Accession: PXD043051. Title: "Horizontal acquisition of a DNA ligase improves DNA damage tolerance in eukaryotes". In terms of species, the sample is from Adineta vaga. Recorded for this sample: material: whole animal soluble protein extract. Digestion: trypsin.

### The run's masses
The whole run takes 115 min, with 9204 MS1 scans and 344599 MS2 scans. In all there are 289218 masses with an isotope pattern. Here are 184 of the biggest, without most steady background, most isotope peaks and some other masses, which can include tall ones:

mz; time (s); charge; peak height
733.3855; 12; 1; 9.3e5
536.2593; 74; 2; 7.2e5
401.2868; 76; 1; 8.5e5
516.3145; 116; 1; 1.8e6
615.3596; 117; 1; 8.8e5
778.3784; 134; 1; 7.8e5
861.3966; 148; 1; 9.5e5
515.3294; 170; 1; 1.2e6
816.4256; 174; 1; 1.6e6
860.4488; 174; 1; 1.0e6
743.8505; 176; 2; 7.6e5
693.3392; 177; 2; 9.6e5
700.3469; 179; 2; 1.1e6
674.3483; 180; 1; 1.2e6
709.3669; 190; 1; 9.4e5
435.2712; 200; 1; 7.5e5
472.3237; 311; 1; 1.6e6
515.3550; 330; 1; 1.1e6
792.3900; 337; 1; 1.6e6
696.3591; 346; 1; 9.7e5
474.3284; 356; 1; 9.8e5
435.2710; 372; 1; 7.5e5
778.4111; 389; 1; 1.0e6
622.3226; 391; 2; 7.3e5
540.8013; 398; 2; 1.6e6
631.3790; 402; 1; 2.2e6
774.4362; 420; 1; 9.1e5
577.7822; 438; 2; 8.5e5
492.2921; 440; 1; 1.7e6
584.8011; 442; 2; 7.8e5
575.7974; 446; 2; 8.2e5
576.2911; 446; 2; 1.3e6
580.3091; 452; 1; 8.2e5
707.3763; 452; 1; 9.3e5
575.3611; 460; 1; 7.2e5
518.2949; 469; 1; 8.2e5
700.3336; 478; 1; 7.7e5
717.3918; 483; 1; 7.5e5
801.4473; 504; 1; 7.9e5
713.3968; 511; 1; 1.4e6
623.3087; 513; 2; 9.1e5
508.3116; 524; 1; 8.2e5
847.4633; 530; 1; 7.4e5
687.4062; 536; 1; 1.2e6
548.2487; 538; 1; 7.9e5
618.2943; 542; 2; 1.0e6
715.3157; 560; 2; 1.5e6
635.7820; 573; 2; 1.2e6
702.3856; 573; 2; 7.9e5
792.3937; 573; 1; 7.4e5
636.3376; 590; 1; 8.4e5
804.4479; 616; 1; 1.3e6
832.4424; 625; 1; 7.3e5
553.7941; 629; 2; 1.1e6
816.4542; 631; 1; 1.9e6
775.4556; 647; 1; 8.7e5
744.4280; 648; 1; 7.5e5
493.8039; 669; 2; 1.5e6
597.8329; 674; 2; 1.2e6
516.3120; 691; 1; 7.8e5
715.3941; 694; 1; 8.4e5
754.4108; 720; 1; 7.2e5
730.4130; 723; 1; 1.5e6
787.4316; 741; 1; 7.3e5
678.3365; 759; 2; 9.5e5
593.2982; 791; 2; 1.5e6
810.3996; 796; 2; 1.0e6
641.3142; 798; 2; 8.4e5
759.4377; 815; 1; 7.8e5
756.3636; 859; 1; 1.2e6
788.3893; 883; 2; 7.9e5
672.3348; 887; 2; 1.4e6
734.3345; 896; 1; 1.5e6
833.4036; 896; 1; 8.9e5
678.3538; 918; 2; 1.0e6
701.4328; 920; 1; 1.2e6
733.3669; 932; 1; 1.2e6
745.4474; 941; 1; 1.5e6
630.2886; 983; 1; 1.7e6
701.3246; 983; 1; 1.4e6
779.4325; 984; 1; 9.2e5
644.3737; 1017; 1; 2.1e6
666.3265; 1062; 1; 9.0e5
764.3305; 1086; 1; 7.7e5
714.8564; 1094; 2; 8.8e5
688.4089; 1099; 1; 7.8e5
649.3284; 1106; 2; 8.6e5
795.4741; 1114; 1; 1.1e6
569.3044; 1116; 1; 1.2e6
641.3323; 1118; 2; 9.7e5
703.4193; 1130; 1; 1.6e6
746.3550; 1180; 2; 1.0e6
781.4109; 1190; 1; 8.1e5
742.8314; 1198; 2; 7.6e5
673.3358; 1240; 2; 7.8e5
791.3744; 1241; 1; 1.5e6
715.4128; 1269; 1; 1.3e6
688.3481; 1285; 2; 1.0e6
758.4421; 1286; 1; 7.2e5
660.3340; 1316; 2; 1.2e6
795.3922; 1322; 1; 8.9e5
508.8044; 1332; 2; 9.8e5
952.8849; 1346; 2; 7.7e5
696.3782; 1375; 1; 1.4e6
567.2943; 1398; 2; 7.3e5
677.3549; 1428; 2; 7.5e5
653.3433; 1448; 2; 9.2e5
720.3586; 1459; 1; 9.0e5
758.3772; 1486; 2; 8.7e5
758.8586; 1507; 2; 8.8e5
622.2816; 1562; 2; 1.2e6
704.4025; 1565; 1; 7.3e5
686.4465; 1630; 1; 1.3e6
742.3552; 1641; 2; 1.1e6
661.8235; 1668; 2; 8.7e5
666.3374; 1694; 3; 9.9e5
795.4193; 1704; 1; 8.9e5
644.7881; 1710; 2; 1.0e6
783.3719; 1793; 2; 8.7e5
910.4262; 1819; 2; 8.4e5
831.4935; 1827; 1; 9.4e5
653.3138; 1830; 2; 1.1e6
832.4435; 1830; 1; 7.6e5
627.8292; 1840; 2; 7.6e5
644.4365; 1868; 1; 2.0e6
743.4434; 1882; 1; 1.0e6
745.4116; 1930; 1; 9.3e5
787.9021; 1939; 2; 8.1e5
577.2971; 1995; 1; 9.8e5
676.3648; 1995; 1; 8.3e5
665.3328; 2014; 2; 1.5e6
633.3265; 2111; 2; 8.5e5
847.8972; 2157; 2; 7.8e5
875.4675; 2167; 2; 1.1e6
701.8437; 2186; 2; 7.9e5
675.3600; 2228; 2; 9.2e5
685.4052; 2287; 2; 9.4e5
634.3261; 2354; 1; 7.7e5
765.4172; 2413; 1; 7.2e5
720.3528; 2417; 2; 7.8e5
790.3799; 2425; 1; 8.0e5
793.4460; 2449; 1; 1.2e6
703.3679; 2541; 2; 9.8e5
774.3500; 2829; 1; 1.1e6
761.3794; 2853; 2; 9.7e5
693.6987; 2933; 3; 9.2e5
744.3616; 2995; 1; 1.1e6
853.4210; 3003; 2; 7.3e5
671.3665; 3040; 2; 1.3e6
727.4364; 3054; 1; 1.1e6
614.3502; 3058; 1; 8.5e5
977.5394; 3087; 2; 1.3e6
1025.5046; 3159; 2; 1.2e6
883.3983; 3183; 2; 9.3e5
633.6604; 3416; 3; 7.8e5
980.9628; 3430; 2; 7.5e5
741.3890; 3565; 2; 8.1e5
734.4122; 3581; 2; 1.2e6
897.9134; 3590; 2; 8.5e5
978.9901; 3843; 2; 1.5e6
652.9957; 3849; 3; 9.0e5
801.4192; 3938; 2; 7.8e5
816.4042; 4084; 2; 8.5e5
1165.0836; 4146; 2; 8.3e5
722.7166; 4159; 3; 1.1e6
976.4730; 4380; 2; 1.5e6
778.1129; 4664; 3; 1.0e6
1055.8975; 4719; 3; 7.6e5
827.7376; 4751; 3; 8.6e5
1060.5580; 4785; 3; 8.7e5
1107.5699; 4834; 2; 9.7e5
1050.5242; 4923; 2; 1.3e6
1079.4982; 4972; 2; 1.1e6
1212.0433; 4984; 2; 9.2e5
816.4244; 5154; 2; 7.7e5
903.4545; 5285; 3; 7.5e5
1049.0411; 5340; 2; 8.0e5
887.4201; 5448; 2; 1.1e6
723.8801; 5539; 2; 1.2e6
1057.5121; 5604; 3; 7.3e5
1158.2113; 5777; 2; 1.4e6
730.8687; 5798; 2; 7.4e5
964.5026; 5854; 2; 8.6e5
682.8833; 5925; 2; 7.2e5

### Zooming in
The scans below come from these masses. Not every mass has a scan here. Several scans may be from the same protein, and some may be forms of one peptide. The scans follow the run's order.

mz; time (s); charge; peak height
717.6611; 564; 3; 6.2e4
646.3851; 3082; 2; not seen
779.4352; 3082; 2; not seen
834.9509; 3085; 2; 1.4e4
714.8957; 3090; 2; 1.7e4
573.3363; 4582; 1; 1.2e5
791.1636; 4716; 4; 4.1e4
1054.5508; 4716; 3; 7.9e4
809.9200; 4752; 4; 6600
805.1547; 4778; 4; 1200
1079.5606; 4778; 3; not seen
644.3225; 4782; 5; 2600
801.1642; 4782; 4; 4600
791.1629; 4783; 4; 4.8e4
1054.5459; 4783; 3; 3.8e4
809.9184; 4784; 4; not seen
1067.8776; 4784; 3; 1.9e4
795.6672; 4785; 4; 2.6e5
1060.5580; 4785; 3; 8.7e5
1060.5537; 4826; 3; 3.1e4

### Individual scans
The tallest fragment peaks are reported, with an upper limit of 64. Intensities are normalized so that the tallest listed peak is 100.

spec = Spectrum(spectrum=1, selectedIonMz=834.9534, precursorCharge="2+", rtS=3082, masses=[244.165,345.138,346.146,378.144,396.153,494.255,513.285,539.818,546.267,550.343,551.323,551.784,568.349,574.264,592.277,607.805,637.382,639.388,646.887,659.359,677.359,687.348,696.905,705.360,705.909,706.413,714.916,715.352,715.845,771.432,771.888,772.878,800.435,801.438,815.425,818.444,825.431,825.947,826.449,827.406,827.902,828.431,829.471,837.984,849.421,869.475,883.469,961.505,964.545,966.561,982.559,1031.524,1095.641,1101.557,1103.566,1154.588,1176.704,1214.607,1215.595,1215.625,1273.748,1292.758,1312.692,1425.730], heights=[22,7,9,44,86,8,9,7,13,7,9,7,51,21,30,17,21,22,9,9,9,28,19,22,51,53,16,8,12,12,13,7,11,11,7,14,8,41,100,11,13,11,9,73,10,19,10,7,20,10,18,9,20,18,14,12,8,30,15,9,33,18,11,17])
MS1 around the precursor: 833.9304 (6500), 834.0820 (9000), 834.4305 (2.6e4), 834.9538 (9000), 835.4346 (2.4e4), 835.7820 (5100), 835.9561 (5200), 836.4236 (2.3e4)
Candidate: none found

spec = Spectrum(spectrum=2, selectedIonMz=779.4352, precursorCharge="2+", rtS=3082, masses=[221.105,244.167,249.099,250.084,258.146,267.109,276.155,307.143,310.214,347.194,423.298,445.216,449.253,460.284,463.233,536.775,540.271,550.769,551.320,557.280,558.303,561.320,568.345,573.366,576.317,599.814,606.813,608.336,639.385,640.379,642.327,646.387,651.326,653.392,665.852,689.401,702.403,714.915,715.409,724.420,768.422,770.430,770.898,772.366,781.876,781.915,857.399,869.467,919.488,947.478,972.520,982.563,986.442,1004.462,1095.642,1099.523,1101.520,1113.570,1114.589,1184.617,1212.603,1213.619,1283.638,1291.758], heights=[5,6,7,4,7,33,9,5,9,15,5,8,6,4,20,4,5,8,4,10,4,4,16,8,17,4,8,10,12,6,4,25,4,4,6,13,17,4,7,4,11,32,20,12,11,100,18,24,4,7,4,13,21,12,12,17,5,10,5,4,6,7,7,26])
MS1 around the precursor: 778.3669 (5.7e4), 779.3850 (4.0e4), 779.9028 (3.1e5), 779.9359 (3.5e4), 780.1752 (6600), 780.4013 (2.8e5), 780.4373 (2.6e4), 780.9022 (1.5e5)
Candidate: EHPVLITEAPLNPK
Match probability: 0.50
Other candidates: EHPVLLTEAPLNPK (confidence 0.50)
Leucine and isoleucine cannot be told apart here.
Matched peaks (best match):
- 244.167: y2
- 568.345: y5
- 639.385: y6
- 768.422: y7
- 869.467: y8
- 982.563: y9
- 1095.642: y10
- 1291.758: y12
- 646.387: y12 2+
- 714.915: y13 2+
- 267.109: b2
- 463.233: b4
- 576.317: b5
- 689.401: b6
- 919.488: b8
- 551.320: y5-NH3
- 249.099: b2-H2O
- 445.216: b4-H2O
- 558.303: b5-H2O
- 972.520: b9-H2O
- 770.430: precursor-H2O 2+
- 310.214: int. PVL
- 423.298: int. PVLI
- 653.392: int. PVLITE

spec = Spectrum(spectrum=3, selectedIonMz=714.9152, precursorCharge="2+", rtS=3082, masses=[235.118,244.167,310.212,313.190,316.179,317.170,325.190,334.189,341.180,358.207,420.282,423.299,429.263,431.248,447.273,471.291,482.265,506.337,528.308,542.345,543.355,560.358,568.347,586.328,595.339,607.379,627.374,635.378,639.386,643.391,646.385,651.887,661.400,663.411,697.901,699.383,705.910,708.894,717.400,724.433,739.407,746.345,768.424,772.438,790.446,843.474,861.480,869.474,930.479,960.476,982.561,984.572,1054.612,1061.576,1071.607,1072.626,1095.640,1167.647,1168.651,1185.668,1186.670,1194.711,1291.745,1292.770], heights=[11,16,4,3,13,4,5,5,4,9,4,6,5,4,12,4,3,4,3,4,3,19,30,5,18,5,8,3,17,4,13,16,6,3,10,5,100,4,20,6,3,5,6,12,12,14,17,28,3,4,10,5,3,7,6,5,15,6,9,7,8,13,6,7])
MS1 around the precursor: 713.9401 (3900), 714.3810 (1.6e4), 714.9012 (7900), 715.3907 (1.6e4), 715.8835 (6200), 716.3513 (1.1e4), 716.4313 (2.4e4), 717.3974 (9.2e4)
Candidate: HPVLITEAPLNPK
Match probability: 0.50
Other candidates: HPVLLTEAPLNPK (confidence 0.50)
Leucine and isoleucine cannot be told apart here.
Matched peaks (best match):
- 244.167: y2
- 358.207: y3
- 471.291: y4
- 568.347: y5
- 639.386: y6
- 768.424: y7
- 869.474: y8
- 982.561: y9
- 1095.640: y10
- 1194.711: y11
- 1291.745: y12
- 646.385: y12 2+
- 235.118: b2
- 334.189: b3
- 447.273: b4
- 560.358: b5
- 661.400: b6
- 790.446: b7
- 861.480: b8
- 431.248: b8 2+
- 1071.607: b10
- 1185.668: b11
- 341.180: y3-NH3
- 316.179: b3-H2O
- 429.263: b4-H2O
- 542.345: b5-H2O
- 643.391: b6-H2O
- 772.438: b7-H2O
- 843.474: b8-H2O
- 1167.647: b11-H2O
- 1168.651: b11-NH3
- 705.910: precursor-H2O 2+
- 310.212: int. PVL
- 325.190: int. PLN
- 423.299: int. PVLI
- 1186.670: b11 M+1

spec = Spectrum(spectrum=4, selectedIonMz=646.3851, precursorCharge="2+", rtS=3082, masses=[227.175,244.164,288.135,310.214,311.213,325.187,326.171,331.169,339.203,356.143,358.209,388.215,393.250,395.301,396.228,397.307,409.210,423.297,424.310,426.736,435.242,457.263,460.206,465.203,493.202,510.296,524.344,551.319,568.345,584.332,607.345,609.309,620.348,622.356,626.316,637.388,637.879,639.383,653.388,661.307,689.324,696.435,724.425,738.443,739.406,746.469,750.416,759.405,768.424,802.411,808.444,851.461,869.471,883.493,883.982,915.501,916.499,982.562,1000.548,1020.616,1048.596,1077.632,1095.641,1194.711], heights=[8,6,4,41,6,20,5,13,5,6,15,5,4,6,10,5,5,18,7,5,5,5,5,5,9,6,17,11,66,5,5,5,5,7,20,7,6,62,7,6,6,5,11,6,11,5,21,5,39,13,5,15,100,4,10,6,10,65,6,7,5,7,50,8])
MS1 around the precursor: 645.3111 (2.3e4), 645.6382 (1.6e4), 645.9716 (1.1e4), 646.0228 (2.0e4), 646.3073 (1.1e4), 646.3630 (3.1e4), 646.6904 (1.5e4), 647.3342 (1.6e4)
Candidate: PVLITEAPLNPK
Match probability: 0.50
Other candidates: PVLLTEAPLNPK (confidence 0.50)
Leucine and isoleucine cannot be told apart here.
Matched peaks (best match):
- 244.164: y2
- 358.209: y3
- 568.345: y5
- 639.383: y6
- 768.424: y7
- 869.471: y8
- 435.242: y8 2+
- 982.562: y9
- 1095.641: y10
- 1194.711: y11
- 310.214: b3
- 423.297: b4
- 524.344: b5
- 653.388: b6
- 724.425: b7
- 1048.596: b10
- 551.319: y5-NH3
- 622.356: y6-NH3
- 750.416: y7-H2O
- 851.461: y8-H2O
- 1077.632: y10-H2O
- 395.301: a4
- 1020.616: a10
- 227.175: int. LI
- 325.187: int. PLN
- 396.228: int. APLN
- 457.263: int. LITE

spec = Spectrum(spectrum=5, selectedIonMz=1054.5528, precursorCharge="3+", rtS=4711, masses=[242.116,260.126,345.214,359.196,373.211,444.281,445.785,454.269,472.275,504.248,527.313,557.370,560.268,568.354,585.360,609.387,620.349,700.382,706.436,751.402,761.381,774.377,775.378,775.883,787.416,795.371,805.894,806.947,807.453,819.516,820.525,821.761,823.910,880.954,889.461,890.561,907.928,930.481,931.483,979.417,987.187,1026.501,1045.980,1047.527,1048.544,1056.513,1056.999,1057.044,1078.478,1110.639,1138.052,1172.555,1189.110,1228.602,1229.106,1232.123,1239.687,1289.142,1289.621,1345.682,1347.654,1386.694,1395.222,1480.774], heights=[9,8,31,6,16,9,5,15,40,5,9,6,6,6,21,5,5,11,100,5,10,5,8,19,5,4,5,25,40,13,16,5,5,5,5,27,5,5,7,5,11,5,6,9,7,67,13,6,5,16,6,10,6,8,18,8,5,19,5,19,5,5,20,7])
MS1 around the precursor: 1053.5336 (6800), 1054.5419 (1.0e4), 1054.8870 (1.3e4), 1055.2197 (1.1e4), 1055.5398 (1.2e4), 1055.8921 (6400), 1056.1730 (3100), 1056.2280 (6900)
Candidate: TTGIVLDS(-18.01)GDGVTHDVPIYEGYALPHAILR
Match probability: 0.25
Other candidates: TTGIVLDSGDGVT(-18.01)HDVPIYEGYALPHAILR (confidence 0.25); TTGIVLDSGD(-18.01)GVTHDVPIYEGYALPHAILR (confidence 0.15); TTGIVLDSGDGVTHD(-18.01)VPIYEGYALPHAILR (confidence 0.15)
Positional isomers that this scan does not fully resolve.
Matched peaks (best match):
- 609.387: y5
- 706.436: y6
- 819.516: y7
- 890.561: y8
- 445.785: y8 2+
- 527.313: y9 2+
- 1110.639: y10
- 1239.687: y11
- 620.349: y11 2+
- 806.947: y14 2+
- 1289.142: y24 2+
- 1395.222: y26 2+
- 987.187: y28 3+
- 260.126: b3
- 373.211: b4
- 472.275: b5
- 585.360: b6
- 700.382: b7
- 775.378: b16 2+
- 823.910: b17 2+
- 1026.501: b20 2+
- 1228.602: b24 2+
- 1345.682: b26 2+
- 345.214: y6-NH3 2+
- 1386.694: y26-NH3 2+
- 242.116: b3-H2O
- 454.269: b5-H2O
- 751.402: b8-H2O
- 444.281: a5
- 557.370: a6
- 1048.544: precursor-H2O 3+
- 560.268: int. PIYEG
- 807.453: y14 2+ M+1
- 1229.106: b24 2+ M+1

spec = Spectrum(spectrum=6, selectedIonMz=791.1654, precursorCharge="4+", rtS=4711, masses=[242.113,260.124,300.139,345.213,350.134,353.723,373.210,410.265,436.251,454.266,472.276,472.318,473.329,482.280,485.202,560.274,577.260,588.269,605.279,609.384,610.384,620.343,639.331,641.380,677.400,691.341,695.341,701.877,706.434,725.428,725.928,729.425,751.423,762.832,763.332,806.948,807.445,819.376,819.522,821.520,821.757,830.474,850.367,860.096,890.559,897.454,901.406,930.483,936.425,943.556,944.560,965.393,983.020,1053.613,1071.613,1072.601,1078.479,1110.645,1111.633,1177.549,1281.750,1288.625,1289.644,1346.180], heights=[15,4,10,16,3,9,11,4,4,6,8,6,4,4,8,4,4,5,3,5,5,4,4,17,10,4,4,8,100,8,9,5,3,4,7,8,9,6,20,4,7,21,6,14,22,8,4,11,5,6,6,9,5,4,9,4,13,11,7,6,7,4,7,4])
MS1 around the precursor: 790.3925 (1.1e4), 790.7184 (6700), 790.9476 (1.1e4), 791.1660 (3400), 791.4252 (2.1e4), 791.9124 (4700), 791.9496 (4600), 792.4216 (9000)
Candidate: TTGIVLDSGDGVT(-18.01)HDVPIYEGYALPHAILR
Match probability: 0.10
Other candidates: TTGIVLDS(-18.01)GDGVTHDVPIYEGYALPHAILR (confidence 0.10); TTGIVLD(-18.01)SGDGVTHDVPIYEGYALPHAILR (confidence 0.05); TTGIVLDSGD(-18.01)GVTHDVPIYEGYALPHAILR (confidence 0.05)
Positional isomers that this scan does not fully resolve.
Matched peaks (best match):
- 609.384: y5
- 706.434: y6
- 353.723: y6 2+
- 819.522: y7
- 410.265: y7 2+
- 890.559: y8
- 1053.613: y9
- 1110.645: y10
- 620.343: y11 2+
- 701.877: y12 2+
- 806.948: y14 2+
- 930.483: y26 3+
- 260.124: b3
- 373.210: b4
- 472.276: b5
- 897.454: b26 3+
- 345.213: y6-NH3 2+
- 242.113: b3-H2O
- 454.266: b5-H2O
- 350.134: int. YEG
- 560.274: int. PIYEG
- 807.445: y14 2+ M+1

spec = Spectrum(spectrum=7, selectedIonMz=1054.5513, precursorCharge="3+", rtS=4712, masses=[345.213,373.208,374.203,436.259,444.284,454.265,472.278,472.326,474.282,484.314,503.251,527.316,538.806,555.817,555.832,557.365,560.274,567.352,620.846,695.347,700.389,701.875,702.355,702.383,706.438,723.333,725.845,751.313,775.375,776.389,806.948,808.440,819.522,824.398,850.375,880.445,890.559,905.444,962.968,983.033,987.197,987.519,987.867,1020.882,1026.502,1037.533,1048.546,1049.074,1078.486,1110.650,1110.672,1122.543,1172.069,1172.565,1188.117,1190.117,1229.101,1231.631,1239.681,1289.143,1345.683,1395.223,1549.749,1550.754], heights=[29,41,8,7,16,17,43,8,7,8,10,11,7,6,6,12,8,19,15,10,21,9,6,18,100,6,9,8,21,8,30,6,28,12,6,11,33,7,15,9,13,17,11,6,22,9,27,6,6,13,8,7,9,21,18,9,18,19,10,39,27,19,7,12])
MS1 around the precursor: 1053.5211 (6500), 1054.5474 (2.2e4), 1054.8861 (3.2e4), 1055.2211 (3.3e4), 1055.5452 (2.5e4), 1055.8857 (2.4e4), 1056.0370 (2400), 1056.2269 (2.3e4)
Candidate: TTGIVLDSGDGVT(-18.01)HDVPIYEGYALPHAILR
Match probability: 0.40
Other candidates: TTGIVLDSGD(-18.01)GVTHDVPIYEGYALPHAILR (confidence 0.20); TTGIVLDSGDGVTHD(-18.01)VPIYEGYALPHAILR (confidence 0.20)
Positional isomers that this scan does not fully resolve.
Matched peaks (best match):
- 472.326: y4
- 706.438: y6
- 819.522: y7
- 890.559: y8
- 527.316: y9 2+
- 1110.650: y10
- 555.832: y10 2+
- 1239.681: y11
- 701.875: y12 2+
- 806.948: y14 2+
- 1188.117: y22 2+
- 1231.631: y23 2+
- 1289.143: y24 2+
- 1395.223: y26 2+
- 373.208: b4
- 472.278: b5
- 700.389: b7
- 725.845: b15 2+
- 1549.749: b16
- 775.375: b16 2+
- 880.445: b18 2+
- 1026.502: b20 2+
- 1172.069: b23 2+
- 345.213: y6-NH3 2+
- 454.265: b5-H2O
- 567.352: b6-H2O
- 444.284: a5
- 1048.546: precursor-H2O 3+
- 503.251: int. PIYE
- 560.274: int. PIYEG
- 723.333: int. PIYEGY
- 1172.565: b23 2+ M+1
- 1550.754: b16 M+1

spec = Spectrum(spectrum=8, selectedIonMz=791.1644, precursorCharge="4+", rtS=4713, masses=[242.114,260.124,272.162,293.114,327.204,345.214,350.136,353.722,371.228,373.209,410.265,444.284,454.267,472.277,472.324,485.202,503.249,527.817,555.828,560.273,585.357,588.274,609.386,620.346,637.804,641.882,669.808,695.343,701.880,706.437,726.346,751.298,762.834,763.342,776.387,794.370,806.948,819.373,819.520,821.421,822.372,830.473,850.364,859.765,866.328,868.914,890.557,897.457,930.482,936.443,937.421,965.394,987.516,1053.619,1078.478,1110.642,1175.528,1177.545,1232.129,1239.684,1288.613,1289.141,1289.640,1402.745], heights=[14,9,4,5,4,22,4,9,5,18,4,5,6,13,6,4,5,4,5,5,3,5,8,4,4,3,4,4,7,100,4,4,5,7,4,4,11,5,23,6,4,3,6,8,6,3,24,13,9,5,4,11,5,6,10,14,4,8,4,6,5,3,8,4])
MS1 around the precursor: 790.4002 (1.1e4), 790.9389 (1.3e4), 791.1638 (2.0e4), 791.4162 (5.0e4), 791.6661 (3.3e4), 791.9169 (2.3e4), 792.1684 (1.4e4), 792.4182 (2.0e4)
Candidate: TTGIVLDSGDGVT(-18.01)HDVPIYEGYALPHAILR
Match probability: 0.25
Other candidates: TTGIVLDS(-18.01)GDGVTHDVPIYEGYALPHAILR (confidence 0.20); TTGIVLDSGD(-18.01)GVTHDVPIYEGYALPHAILR (confidence 0.15); TTGIVLD(-18.01)SGDGVTHDVPIYEGYALPHAILR (confidence 0.15)
Positional isomers that this scan does not fully resolve.
Matched peaks (best match):
- 472.324: y4
- 609.386: y5
- 706.437: y6
- 353.722: y6 2+
- 819.520: y7
- 410.265: y7 2+
- 890.557: y8
- 1053.619: y9
- 1110.642: y10
- 555.828: y10 2+
- 1239.684: y11
- 620.346: y11 2+
- 1402.745: y12
- 701.880: y12 2+
- 806.948: y14 2+
- 821.421: y23 3+
- 1289.141: y24 2+
- 859.765: y24 3+
- 930.482: y26 3+
- 260.124: b3
- 373.209: b4
- 472.277: b5
- 585.357: b6
- 242.114: b3-H2O
- 454.267: b5-H2O
- 345.214: a4
- 444.284: a5
- 272.162: int. TGI
- 293.114: int. YE
- 350.136: int. YEG
- 371.228: int. TGIV
- 503.249: int. PIYE
- 560.273: int. PIYEG
- 1289.640: y24 2+ M+1

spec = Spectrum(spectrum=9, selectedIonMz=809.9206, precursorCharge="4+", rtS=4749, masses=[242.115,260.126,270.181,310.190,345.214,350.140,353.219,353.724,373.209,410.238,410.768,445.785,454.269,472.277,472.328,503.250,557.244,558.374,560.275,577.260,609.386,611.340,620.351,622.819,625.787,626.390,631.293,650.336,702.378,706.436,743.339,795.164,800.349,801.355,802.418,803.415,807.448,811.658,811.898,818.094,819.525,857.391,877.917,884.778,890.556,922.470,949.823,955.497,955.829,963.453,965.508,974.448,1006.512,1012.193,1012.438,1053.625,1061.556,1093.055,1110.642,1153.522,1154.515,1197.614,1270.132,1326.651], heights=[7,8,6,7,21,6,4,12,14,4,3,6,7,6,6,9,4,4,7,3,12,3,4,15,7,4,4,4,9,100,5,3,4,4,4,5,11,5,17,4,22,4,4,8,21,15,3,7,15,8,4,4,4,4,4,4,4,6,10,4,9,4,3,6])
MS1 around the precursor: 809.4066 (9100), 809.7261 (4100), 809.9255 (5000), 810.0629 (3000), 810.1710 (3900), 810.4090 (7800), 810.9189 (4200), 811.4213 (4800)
Candidate: TTGIVLDSGDGVTH(+57.02)DVPIYEGYALPHAILR
Match probability: 0.25
Other candidates: TTGIVLDSGDGVTHD(+57.02)VPIYEGYALPHAILR (confidence 0.05)
Positional isomers that this scan does not fully resolve.
Matched peaks (best match):
- 472.328: y4
- 609.386: y5
- 706.436: y6
- 353.724: y6 2+
- 819.525: y7
- 890.556: y8
- 445.785: y8 2+
- 1053.625: y9
- 1110.642: y10
- 620.351: y11 2+
- 1061.556: y18 2+
- 1326.651: y24 2+
- 884.778: y24 3+
- 955.497: y26 3+
- 1012.193: y28 3+
- 260.126: b3
- 373.209: b4
- 472.277: b5
- 922.470: b26 3+
- 345.214: y6-NH3 2+
- 611.340: y11-H2O 2+
- 242.115: b3-H2O
- 454.269: b5-H2O
- 270.181: int. GIV
- 503.250: int. PIYE
- 560.275: int. PIYEG
- 955.829: y26 3+ M+1

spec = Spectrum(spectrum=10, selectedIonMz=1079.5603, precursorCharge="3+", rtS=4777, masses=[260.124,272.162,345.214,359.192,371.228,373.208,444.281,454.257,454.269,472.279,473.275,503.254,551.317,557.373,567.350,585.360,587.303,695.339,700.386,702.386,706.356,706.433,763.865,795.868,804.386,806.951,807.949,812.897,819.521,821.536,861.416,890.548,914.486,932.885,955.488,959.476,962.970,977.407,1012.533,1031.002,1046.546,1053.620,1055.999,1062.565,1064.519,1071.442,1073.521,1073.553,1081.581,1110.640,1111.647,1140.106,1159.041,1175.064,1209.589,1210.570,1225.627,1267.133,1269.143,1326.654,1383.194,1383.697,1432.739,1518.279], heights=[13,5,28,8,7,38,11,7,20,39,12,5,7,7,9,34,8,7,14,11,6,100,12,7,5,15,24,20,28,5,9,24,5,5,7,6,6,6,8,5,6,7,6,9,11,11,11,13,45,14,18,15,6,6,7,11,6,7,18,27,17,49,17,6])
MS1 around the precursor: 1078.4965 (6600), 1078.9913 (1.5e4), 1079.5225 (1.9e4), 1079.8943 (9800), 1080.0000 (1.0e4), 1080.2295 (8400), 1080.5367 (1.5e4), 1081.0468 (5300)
Candidate: TTGIVLDSGDGVTH(+57.02)DVPIYEGYALPHAILR
Match probability: 0.50
Other candidates: TTGIVLDSGDGVTHD(+57.02)VPIYEGYALPHAILR (confidence 0.10); TTGIVLDSGD(+57.02)GVTHDVPIYEGYALPHAILR (confidence 0.05)
Positional isomers that this scan does not fully resolve.
Matched peaks (best match):
- 706.433: y6
- 819.521: y7
- 890.548: y8
- 1053.620: y9
- 1110.640: y10
- 806.951: y14 2+
- 1225.627: y22 2+
- 1269.143: y23 2+
- 1326.654: y24 2+
- 1432.739: y26 2+
- 260.124: b3
- 373.208: b4
- 472.279: b5
- 585.360: b6
- 700.386: b7
- 959.476: b10
- 812.897: b16 2+
- 861.416: b17 2+
- 1209.589: b23 2+
- 1383.194: b26 2+
- 345.214: y6-NH3 2+
- 454.269: b5-H2O
- 567.350: b6-H2O
- 444.281: a5
- 1073.553: precursor-H2O 3+
- 272.162: int. TGI
- 371.228: int. TGIV
- 473.275: int. VPIY
- 503.254: int. PIYE
- 1111.647: y10 M+1
- 1383.697: b26 2+ M+1

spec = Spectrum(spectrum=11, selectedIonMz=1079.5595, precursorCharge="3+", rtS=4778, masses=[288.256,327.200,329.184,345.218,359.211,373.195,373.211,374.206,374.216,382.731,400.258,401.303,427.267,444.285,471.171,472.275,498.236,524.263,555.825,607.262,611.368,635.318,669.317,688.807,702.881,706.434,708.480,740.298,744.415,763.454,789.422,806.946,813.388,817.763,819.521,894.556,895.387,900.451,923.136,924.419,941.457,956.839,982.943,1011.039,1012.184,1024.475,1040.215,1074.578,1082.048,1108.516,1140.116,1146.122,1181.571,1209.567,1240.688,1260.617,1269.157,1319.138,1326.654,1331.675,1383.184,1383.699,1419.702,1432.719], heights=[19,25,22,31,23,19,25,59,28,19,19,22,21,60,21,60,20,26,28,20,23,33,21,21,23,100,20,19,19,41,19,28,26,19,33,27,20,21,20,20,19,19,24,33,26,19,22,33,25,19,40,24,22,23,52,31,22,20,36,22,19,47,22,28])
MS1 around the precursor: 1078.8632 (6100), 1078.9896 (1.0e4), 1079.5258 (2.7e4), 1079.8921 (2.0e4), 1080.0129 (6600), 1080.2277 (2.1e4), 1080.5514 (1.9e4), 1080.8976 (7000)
Candidate: TTGIVLDSGDGVTH(+57.02)DVPIYEGYALPHAILR
Match probability: 0.30
Other candidates: TTGIVLDSGDGVTHD(+57.02)VPIYEGYALPHAILR (confidence 0.05)
Positional isomers that this scan does not fully resolve.
Matched peaks (best match):
- 706.434: y6
- 819.521: y7
- 555.825: y10 2+
- 806.946: y14 2+
- 1011.039: y17 2+
- 1269.157: y23 2+
- 1326.654: y24 2+
- 1432.719: y26 2+
- 373.211: b4
- 472.275: b5
- 1209.567: b23 2+
- 1383.184: b26 2+
- 1260.617: y23-NH3 2+
- 941.457: b10-H2O
- 444.285: a5
- 374.206: int. PIY

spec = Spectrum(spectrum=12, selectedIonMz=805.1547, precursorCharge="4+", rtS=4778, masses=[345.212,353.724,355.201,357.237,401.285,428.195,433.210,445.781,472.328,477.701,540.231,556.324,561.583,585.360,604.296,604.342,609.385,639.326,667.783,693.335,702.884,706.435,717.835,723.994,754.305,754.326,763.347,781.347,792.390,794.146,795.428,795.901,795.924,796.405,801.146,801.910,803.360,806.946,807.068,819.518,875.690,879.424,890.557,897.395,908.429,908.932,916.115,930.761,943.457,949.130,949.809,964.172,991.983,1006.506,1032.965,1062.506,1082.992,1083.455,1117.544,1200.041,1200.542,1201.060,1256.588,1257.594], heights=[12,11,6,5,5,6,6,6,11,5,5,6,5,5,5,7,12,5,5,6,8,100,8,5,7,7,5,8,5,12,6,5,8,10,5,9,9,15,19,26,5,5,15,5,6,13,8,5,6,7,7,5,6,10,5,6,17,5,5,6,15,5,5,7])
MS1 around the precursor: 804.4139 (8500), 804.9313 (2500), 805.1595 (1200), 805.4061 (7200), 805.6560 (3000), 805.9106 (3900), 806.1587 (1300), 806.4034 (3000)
Candidate: TTGIVLDSGDGVTHDVPIYEGYALPHAILR with a potassium ion in place of a proton (+37.956 Da); the site is not settled
Match probability: 0.40
Matched peaks:
- 401.285: y3
- 472.328: y4
- 609.385: y5
- 706.435: y6
- 353.724: y6 2+
- 819.518: y7
- 890.557: y8
- 445.781: y8 2+
- 806.946: y14 2+
- 916.115: y25 3+
- 949.130: y26 3+
- 585.360: b6
- 803.360: b16 2+
- 908.429: b18 2+
- 1082.992: b21 2+
- 1200.041: b23 2+
- 1256.588: b24 2+
- 345.212: y6-NH3 2+
- 355.201: b4-H2O
- 908.932: b18 2+ M+1
- 1200.542: b23 2+ M+1

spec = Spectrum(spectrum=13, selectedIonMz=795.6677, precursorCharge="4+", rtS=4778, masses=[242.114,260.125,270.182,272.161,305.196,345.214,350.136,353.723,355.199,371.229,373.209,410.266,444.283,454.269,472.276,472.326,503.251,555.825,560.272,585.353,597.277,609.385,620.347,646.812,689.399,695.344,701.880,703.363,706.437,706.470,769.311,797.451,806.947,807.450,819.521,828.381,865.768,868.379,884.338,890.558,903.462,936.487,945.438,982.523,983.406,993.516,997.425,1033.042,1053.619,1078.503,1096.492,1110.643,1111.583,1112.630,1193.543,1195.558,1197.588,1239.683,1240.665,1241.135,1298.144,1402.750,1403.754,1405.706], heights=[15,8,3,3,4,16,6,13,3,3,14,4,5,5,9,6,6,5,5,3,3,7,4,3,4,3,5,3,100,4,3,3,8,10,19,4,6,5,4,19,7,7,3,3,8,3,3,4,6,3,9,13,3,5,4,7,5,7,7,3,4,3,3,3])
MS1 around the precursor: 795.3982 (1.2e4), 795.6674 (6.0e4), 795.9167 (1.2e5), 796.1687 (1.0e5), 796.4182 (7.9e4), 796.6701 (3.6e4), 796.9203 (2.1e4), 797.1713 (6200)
Candidate: TTGIVLDSGDGVTHDVPIYEGYALPHAILR
Match probability: 0.99
Matched peaks:
- 472.326: y4
- 609.385: y5
- 305.196: y5 2+
- 706.437: y6
- 353.723: y6 2+
- 819.521: y7
- 410.266: y7 2+
- 890.558: y8
- 1053.619: y9
- 1110.643: y10
- 555.825: y10 2+
- 1239.683: y11
- 620.347: y11 2+
- 1402.750: y12
- 701.880: y12 2+
- 806.947: y14 2+
- 982.523: y17 2+
- 1033.042: y18 2+
- 1298.144: y24 2+
- 865.768: y24 3+
- 936.487: y26 3+
- 260.125: b3
- 373.209: b4
- 472.276: b5
- 242.114: b3-H2O
- 355.199: b4-H2O
- 454.269: b5-H2O
- 345.214: a4
- 444.283: a5
- 270.182: int. GIV
- 272.161: int. TGI
- 350.136: int. YEG
- 371.229: int. TGIV
- 503.251: int. PIYE
- 560.272: int. PIYEG
- 807.450: y14 2+ M+1
- 1403.754: y12 M+1

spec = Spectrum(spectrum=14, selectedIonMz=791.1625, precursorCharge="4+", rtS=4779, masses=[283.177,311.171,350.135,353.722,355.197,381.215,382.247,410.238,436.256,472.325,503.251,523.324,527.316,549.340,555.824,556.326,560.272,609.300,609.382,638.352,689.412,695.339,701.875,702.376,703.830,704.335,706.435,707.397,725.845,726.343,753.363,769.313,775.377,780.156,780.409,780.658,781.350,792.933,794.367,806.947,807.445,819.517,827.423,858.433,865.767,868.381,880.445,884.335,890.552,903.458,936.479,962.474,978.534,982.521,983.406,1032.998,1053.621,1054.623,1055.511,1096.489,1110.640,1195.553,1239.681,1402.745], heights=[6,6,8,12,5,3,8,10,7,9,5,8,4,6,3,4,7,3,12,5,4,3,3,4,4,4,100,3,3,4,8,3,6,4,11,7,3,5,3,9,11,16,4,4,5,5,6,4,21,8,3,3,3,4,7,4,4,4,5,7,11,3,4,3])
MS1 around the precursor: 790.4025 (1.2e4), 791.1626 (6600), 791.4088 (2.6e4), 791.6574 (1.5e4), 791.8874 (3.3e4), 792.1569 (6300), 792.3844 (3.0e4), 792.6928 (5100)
Candidate: T(-18.01)TGIVLDSGDGVTHDVPIYEGYALPHAILR
Match probability: 0.45
Other candidates: TT(-18.01)GIVLDSGDGVTHDVPIYEGYALPHAILR (confidence 0.45)
Positional isomers that this scan does not fully resolve.
Matched peaks (best match):
- 472.325: y4
- 609.382: y5
- 706.435: y6
- 353.722: y6 2+
- 819.517: y7
- 890.552: y8
- 1053.621: y9
- 527.316: y9 2+
- 1110.640: y10
- 555.824: y10 2+
- 1239.681: y11
- 1402.745: y12
- 701.875: y12 2+
- 806.947: y14 2+
- 982.521: y17 2+
- 827.423: y23 3+
- 865.767: y24 3+
- 903.458: y25 3+
- 936.479: y26 3+
- 355.197: b4
- 725.845: b15 2+
- 775.377: b16 2+
- 880.445: b18 2+
- 689.412: y6-NH3
- 436.256: b5-H2O
- 549.340: b6-H2O
- 350.135: int. YEG
- 503.251: int. PIYE
- 560.272: int. PIYEG
- 556.326: y10 2+ M+1
- 702.376: y12 2+ M+1
- 726.343: b15 2+ M+1
- 807.445: y14 2+ M+1
- 1054.623: y9 M+1

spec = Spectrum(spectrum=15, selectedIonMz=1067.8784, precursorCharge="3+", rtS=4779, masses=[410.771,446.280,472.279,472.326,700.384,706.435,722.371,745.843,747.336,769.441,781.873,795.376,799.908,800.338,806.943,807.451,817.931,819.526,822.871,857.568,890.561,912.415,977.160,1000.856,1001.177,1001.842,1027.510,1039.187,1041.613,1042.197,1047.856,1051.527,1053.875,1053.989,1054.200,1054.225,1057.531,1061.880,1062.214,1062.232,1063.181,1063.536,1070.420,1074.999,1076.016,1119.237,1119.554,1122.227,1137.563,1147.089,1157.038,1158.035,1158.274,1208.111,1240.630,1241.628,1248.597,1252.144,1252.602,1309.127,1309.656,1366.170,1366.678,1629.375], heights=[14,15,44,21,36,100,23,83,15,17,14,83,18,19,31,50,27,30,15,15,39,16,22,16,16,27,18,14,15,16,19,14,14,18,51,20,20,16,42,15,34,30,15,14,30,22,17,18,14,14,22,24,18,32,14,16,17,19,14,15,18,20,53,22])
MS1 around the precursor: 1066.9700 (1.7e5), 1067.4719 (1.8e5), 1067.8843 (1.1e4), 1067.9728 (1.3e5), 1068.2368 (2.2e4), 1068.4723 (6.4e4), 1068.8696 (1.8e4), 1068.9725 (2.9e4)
Candidate: TTGIVLDSGDGVTHDVPIYEGYALPHAILR, carrying a sodium ion in place of a proton (+21.982 Da) at an undetermined site
Match probability: 0.40
Matched peaks:
- 472.326: y4
- 706.435: y6
- 819.526: y7
- 890.561: y8
- 806.943: y14 2+
- 1208.111: y22 2+
- 1309.127: y24 2+
- 472.279: b5
- 700.384: b7
- 745.843: b15 2+
- 795.376: b16 2+
- 1074.999: b21 2+
- 1248.597: b24 2+
- 1061.880: precursor-H2O 3+
- 1062.214: precursor-NH3 3+
- 807.451: y14 2+ M+1

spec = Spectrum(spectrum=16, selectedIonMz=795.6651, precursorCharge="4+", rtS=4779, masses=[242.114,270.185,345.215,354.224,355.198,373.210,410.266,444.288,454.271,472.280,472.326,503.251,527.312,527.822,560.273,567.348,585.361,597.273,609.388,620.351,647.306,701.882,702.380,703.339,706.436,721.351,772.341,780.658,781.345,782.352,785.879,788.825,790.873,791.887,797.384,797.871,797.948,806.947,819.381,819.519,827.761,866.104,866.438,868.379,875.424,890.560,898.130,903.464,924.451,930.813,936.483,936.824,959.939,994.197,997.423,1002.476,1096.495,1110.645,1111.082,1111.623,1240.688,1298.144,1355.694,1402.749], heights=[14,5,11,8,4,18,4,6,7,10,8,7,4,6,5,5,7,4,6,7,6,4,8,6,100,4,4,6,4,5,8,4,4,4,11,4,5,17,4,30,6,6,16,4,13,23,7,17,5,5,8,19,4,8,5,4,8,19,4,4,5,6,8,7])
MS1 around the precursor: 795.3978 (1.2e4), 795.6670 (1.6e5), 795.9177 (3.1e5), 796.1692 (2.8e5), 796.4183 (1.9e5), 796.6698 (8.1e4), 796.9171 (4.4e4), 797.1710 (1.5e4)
Same precursor as scan 13 and at about the same time. The peaks in common include that scan's y8, y10, y11 2+, y12, y12 2+, y14 2+, y24 2+ and y26 3+.
Candidate: TTGIVLDSGDGVTHDVPIYEGYALPHAILR
Match probability: 0.90
Matched peaks:
- 472.326: y4
- 609.388: y5
- 706.436: y6
- 819.519: y7
- 410.266: y7 2+
- 890.560: y8
- 527.312: y9 2+
- 1110.645: y10
- 620.351: y11 2+
- 1402.749: y12
- 701.882: y12 2+
- 806.947: y14 2+
- 1111.082: y20 2+
- 1298.144: y24 2+
- 903.464: y25 3+
- 936.483: y26 3+
- 373.210: b4
- 472.280: b5
- 585.361: b6
- 797.948: y14-H2O 2+
- 242.114: b3-H2O
- 355.198: b4-H2O
- 454.271: b5-H2O
- 567.348: b6-H2O
- 345.215: a4
- 270.185: int. GIV
- 503.251: int. PIYE
- 560.273: int. PIYEG
- 936.824: y26 3+ M+1

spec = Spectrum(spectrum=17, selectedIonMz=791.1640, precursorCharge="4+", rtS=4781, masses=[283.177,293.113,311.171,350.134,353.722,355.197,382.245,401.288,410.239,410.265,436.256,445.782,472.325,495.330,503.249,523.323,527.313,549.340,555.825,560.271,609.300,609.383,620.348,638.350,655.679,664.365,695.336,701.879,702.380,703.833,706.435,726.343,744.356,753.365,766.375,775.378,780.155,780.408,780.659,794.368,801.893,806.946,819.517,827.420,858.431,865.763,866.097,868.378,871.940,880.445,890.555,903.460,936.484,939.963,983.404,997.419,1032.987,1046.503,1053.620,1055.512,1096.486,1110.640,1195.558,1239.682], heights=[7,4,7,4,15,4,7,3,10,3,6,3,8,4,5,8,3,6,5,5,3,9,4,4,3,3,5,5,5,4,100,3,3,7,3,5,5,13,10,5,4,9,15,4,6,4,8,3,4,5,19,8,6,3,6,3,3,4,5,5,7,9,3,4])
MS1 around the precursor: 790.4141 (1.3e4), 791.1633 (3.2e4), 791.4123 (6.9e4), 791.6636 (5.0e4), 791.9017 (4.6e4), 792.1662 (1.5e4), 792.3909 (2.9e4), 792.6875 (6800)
Candidate: T(-18.01)TGIVLDSGDGVTHDVPIYEGYALPHAILR
Match probability: 0.45
Other candidates: TT(-18.01)GIVLDSGDGVTHDVPIYEGYALPHAILR (confidence 0.45)
Positional isomers that this scan does not fully resolve.
Matched peaks (best match):
- 401.288: y3
- 472.325: y4
- 609.383: y5
- 706.435: y6
- 353.722: y6 2+
- 819.517: y7
- 410.265: y7 2+
- 890.555: y8
- 445.782: y8 2+
- 1053.620: y9
- 527.313: y9 2+
- 1110.640: y10
- 555.825: y10 2+
- 1239.682: y11
- 620.348: y11 2+
- 701.879: y12 2+
- 806.946: y14 2+
- 827.420: y23 3+
- 865.763: y24 3+
- 903.460: y25 3+
- 936.484: y26 3+
- 355.197: b4
- 775.378: b16 2+
- 880.445: b18 2+
- 436.256: b5-H2O
- 549.340: b6-H2O
- 664.365: b7-H2O
- 766.375: b16-H2O 2+
- 293.113: int. YE
- 350.134: int. YEG
- 503.249: int. PIYE
- 560.271: int. PIYEG
- 702.380: y12 2+ M+1
- 866.097: y24 3+ M+1

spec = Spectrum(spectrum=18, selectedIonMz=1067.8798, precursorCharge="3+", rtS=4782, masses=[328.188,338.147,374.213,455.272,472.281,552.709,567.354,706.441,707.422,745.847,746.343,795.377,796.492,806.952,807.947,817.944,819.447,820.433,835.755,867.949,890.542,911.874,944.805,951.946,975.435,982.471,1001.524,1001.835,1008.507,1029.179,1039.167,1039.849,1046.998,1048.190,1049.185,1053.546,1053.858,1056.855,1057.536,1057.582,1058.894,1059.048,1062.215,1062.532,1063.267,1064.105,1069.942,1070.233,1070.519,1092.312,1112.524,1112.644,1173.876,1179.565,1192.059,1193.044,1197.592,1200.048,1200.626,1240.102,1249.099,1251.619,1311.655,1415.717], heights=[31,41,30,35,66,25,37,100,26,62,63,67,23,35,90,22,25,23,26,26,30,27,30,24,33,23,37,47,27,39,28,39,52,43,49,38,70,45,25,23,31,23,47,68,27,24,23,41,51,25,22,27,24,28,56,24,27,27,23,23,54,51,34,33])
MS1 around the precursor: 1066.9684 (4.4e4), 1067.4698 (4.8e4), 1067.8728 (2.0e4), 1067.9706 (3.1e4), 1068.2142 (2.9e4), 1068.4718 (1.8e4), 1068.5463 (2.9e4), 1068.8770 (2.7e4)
Candidate: TTGIVLDSGDGVTHDVPIYEGYALPHAILR and a sodium ion in place of a proton (+21.982 Da), position not fixed by the fragments
Match probability: 0.40
Matched peaks:
- 706.441: y6
- 890.542: y8
- 806.952: y14 2+
- 1251.619: y23 2+
- 472.281: b5
- 745.847: b15 2+
- 795.377: b16 2+
- 1192.059: b23 2+
- 567.354: b6-H2O
- 1062.215: precursor-NH3 3+
- 328.188: int. VLD
- 746.343: b15 2+ M+1

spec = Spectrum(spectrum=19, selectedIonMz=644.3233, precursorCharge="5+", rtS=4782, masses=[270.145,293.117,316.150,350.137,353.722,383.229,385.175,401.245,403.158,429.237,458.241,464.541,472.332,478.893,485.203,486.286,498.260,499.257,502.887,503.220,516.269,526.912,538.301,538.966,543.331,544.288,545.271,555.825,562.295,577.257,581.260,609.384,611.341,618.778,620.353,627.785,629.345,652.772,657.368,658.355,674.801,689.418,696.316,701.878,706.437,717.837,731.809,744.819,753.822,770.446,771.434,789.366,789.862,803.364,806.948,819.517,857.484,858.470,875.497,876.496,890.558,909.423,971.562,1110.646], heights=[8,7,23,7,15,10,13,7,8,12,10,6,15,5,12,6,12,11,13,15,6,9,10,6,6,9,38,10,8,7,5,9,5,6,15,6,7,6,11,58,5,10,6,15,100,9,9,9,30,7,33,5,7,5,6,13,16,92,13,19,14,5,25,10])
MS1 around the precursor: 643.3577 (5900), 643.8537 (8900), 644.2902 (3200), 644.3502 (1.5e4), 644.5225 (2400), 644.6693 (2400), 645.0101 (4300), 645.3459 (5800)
Candidate: TTGIVLDSGDGVTHDVPIYEGYALPHAILR with a calcium ion in place of two protons (+37.947 Da); the site is not settled
Match probability: 0.40
Matched peaks:
- 609.384: y5
- 706.437: y6
- 353.722: y6 2+
- 819.517: y7
- 890.558: y8
- 1110.646: y10
- 555.825: y10 2+
- 620.353: y11 2+
- 701.878: y12 2+
- 806.948: y14 2+
- 538.301: y14 3+
- 696.316: b14 2+
- 753.822: b15 2+
- 803.364: b16 2+
- 689.418: y6-NH3
- 611.341: y11-H2O 2+
- 744.819: b15-H2O 2+
- 350.137: int. YEG

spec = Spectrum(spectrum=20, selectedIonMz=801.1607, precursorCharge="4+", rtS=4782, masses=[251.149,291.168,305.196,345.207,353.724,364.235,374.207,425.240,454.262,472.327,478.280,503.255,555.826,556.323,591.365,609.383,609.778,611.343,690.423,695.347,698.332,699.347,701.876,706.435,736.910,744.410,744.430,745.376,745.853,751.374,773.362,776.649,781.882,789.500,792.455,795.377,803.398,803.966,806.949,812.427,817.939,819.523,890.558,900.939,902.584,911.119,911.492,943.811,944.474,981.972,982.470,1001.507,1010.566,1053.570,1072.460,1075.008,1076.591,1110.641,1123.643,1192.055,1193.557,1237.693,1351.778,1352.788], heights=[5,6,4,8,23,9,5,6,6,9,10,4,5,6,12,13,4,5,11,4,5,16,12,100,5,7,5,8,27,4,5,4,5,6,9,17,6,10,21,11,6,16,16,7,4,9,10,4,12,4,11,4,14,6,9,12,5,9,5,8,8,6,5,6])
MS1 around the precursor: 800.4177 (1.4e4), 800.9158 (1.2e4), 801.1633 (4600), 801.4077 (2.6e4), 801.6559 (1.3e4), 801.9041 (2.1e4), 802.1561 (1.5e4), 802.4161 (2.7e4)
Candidate: TTGIVLDSGDGVTHDVPIYEGYALPHAILR, carrying a sodium ion in place of a proton (+21.982 Da) at an undetermined site
Match probability: 0.40
Matched peaks:
- 472.327: y4
- 609.383: y5
- 305.196: y5 2+
- 706.435: y6
- 353.724: y6 2+
- 819.523: y7
- 890.558: y8
- 1110.641: y10
- 555.826: y10 2+
- 701.876: y12 2+
- 806.949: y14 2+
- 943.811: y26 3+
- 745.853: b15 2+
- 795.377: b16 2+
- 981.972: b19 2+
- 1075.008: b21 2+
- 1192.055: b23 2+
- 345.207: y6-NH3 2+
- 611.343: y11-H2O 2+
- 454.262: b5-H2O
- 374.207: int. PIY
- 425.240: int. DVPI
- 556.323: y10 2+ M+1

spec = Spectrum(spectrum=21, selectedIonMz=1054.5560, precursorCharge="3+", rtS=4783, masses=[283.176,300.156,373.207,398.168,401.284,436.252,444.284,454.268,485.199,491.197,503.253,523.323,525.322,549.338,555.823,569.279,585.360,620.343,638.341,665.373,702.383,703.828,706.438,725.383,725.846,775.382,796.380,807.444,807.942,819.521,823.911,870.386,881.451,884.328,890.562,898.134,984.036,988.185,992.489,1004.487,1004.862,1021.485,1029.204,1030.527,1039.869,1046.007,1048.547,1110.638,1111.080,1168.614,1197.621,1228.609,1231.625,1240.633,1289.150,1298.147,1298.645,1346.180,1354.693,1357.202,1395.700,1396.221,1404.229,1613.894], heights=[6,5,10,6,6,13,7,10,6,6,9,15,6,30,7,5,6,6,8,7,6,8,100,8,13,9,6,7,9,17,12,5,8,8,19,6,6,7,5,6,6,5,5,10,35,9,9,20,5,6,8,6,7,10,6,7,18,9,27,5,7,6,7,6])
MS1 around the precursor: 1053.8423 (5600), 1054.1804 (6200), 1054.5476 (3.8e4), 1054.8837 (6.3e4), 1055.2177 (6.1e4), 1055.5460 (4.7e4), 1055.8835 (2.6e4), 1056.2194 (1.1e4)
Candidate: none found

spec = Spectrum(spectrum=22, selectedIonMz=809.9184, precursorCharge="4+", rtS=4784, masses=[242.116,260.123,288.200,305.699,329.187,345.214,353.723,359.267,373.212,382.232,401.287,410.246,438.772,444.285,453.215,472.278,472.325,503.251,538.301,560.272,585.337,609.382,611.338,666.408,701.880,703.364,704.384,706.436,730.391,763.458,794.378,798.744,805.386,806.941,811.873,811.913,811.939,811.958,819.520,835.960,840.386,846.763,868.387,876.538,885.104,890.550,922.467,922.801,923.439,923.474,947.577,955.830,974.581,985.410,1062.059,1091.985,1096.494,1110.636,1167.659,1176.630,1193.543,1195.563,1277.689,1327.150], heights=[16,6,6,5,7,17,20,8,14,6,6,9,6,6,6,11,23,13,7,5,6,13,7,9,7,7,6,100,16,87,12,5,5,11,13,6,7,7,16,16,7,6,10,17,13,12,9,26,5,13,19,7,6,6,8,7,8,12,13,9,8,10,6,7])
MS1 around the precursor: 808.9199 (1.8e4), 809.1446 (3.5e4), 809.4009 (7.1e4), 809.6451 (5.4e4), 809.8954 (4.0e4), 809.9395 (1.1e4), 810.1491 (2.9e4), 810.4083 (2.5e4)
Candidate: TTGIVLDSGDGVTHDVPIYEGYALPH(+57.02)AILR
Match probability: 0.20
Other candidates: TTGIVLDSGDGVTH(+57.02)DVPIYEGYALPHAILR (confidence 0.10)
Positional isomers that this scan does not fully resolve.
Matched peaks (best match):
- 288.200: y2
- 401.287: y3
- 472.325: y4
- 666.408: y5
- 763.458: y6
- 382.232: y6 2+
- 876.538: y7
- 438.772: y7 2+
- 947.577: y8
- 1110.636: y9
- 1167.659: y10
- 730.391: y12 2+
- 260.123: b3
- 373.212: b4
- 472.278: b5
- 922.467: b26 3+
- 242.116: b3-H2O
- 345.214: a4
- 444.285: a5
- 503.251: int. PIYE
- 560.272: int. PIYEG
- 922.801: b26 3+ M+1

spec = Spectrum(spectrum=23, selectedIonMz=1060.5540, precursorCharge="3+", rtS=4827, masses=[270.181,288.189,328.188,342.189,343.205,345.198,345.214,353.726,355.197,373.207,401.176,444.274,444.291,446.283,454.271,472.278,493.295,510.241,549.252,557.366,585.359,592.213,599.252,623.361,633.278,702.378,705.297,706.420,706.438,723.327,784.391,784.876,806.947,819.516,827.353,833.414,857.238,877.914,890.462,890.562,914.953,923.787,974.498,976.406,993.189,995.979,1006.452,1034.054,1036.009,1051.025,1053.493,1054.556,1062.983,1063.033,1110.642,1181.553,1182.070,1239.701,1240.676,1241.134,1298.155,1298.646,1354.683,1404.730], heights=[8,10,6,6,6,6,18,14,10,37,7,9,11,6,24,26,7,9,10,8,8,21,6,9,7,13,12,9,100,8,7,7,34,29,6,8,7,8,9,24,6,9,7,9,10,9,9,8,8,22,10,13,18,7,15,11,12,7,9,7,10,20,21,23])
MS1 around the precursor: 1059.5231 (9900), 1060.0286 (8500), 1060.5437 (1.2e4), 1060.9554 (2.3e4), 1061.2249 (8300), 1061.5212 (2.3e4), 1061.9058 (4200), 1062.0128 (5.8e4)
Same neutral mass as scan 13, at another charge. The peaks in common include that scan's y6, y6 2+, y7, y8, y10, y11, y14 2+ and y24 2+.
Candidate: TTGIVLDSGDGVTHDVPIYEGYALPHAILR
Match probability: 0.90
Matched peaks:
- 706.438: y6
- 353.726: y6 2+
- 819.516: y7
- 890.562: y8
- 1110.642: y10
- 1239.701: y11
- 806.947: y14 2+
- 1298.155: y24 2+
- 993.189: y28 3+
- 373.207: b4
- 472.278: b5
- 585.359: b6
- 784.391: b16 2+
- 1354.683: b26 2+
- 345.214: y6-NH3 2+
- 355.197: b4-H2O
- 454.271: b5-H2O
- 557.366: a6
- 1054.556: precursor-H2O 3+
- 270.181: int. GIV
- 328.188: int. VLD
- 1298.646: y24 2+ M+1

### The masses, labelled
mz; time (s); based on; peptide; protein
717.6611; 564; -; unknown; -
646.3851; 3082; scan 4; PVLITEAPLNPK (I or L uncertain); Actin (A0A814A413)
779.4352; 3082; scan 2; EHPVLITEAPLNPK (I or L uncertain); Actin (A0A814A413)
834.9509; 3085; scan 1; unknown; -
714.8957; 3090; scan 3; HPVLITEAPLNPK (I or L uncertain); Actin (A0A814A413)
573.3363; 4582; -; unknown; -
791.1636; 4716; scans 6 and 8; TTGIVLDSGDGVT(-18.01)HDVPIYEGYALPHAILR (only a guess); Actin (A0A814A413), if the peptide is right
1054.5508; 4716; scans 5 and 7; TTGIVLDSGDGVT(-18.01)HDVPIYEGYALPHAILR (site uncertain); Actin (A0A814A413)
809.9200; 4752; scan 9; TTGIVLDSGDGVTH(+57.02)DVPIYEGYALPHAILR (only a guess); Actin (A0A814A413), if the peptide is right
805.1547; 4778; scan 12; TTGIVLDSGDGVTHDVPIYEGYALPHAILR with a potassium ion in place of a proton (+37.956 Da) (unlocalised) (only a guess); Actin (A0A814A413), if the peptide is right
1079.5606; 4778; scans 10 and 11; TTGIVLDSGDGVTH(+57.02)DVPIYEGYALPHAILR (only a guess); Actin (A0A814A413), if the peptide is right
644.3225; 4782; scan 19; TTGIVLDSGDGVTHDVPIYEGYALPHAILR with a calcium ion in place of two protons (+37.947 Da); the site is not settled (only a guess); Actin (A0A814A413), if the peptide is right
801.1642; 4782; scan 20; TTGIVLDSGDGVTHDVPIYEGYALPHAILR and a sodium ion in place of a proton (+21.982 Da), position not fixed by the fragments (only a guess); Actin (A0A814A413), if the peptide is right
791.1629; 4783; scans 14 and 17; T(-18.01)TGIVLDSGDGVTHDVPIYEGYALPHAILR (site uncertain); Actin (A0A814A413)
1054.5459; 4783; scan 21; unknown; -
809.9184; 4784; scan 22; TTGIVLDSGDGVTHDVPIYEGYALPH(+57.02)AILR (only a guess); Actin (A0A814A413), if the peptide is right
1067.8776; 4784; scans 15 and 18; TTGIVLDSGDGVTHDVPIYEGYALPHAILR with a sodium ion in place of a proton (+21.982 Da); the site is not settled (only a guess); Actin (A0A814A413), if the peptide is right
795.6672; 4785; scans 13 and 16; TTGIVLDSGDGVTHDVPIYEGYALPHAILR; Actin (A0A814A413)
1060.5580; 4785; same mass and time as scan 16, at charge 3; TTGIVLDSGDGVTHDVPIYEGYALPHAILR; Actin (A0A814A413)
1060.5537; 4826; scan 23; TTGIVLDSGDGVTHDVPIYEGYALPHAILR; Actin (A0A814A413)

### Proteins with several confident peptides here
- Scans 2, 3, 4, 7, 13, 14, 16, 17 and 23: 4 peptides of Actin (EDS130_LOCUS10977, A0A814A413, Adineta ricciae). These scans cover residues 101-114 and 149-178 of its 376 residues. Scans 5, 6, 8, 9, 10, 11, 12, 15, 18, 19, 20 and 22 may belong here too.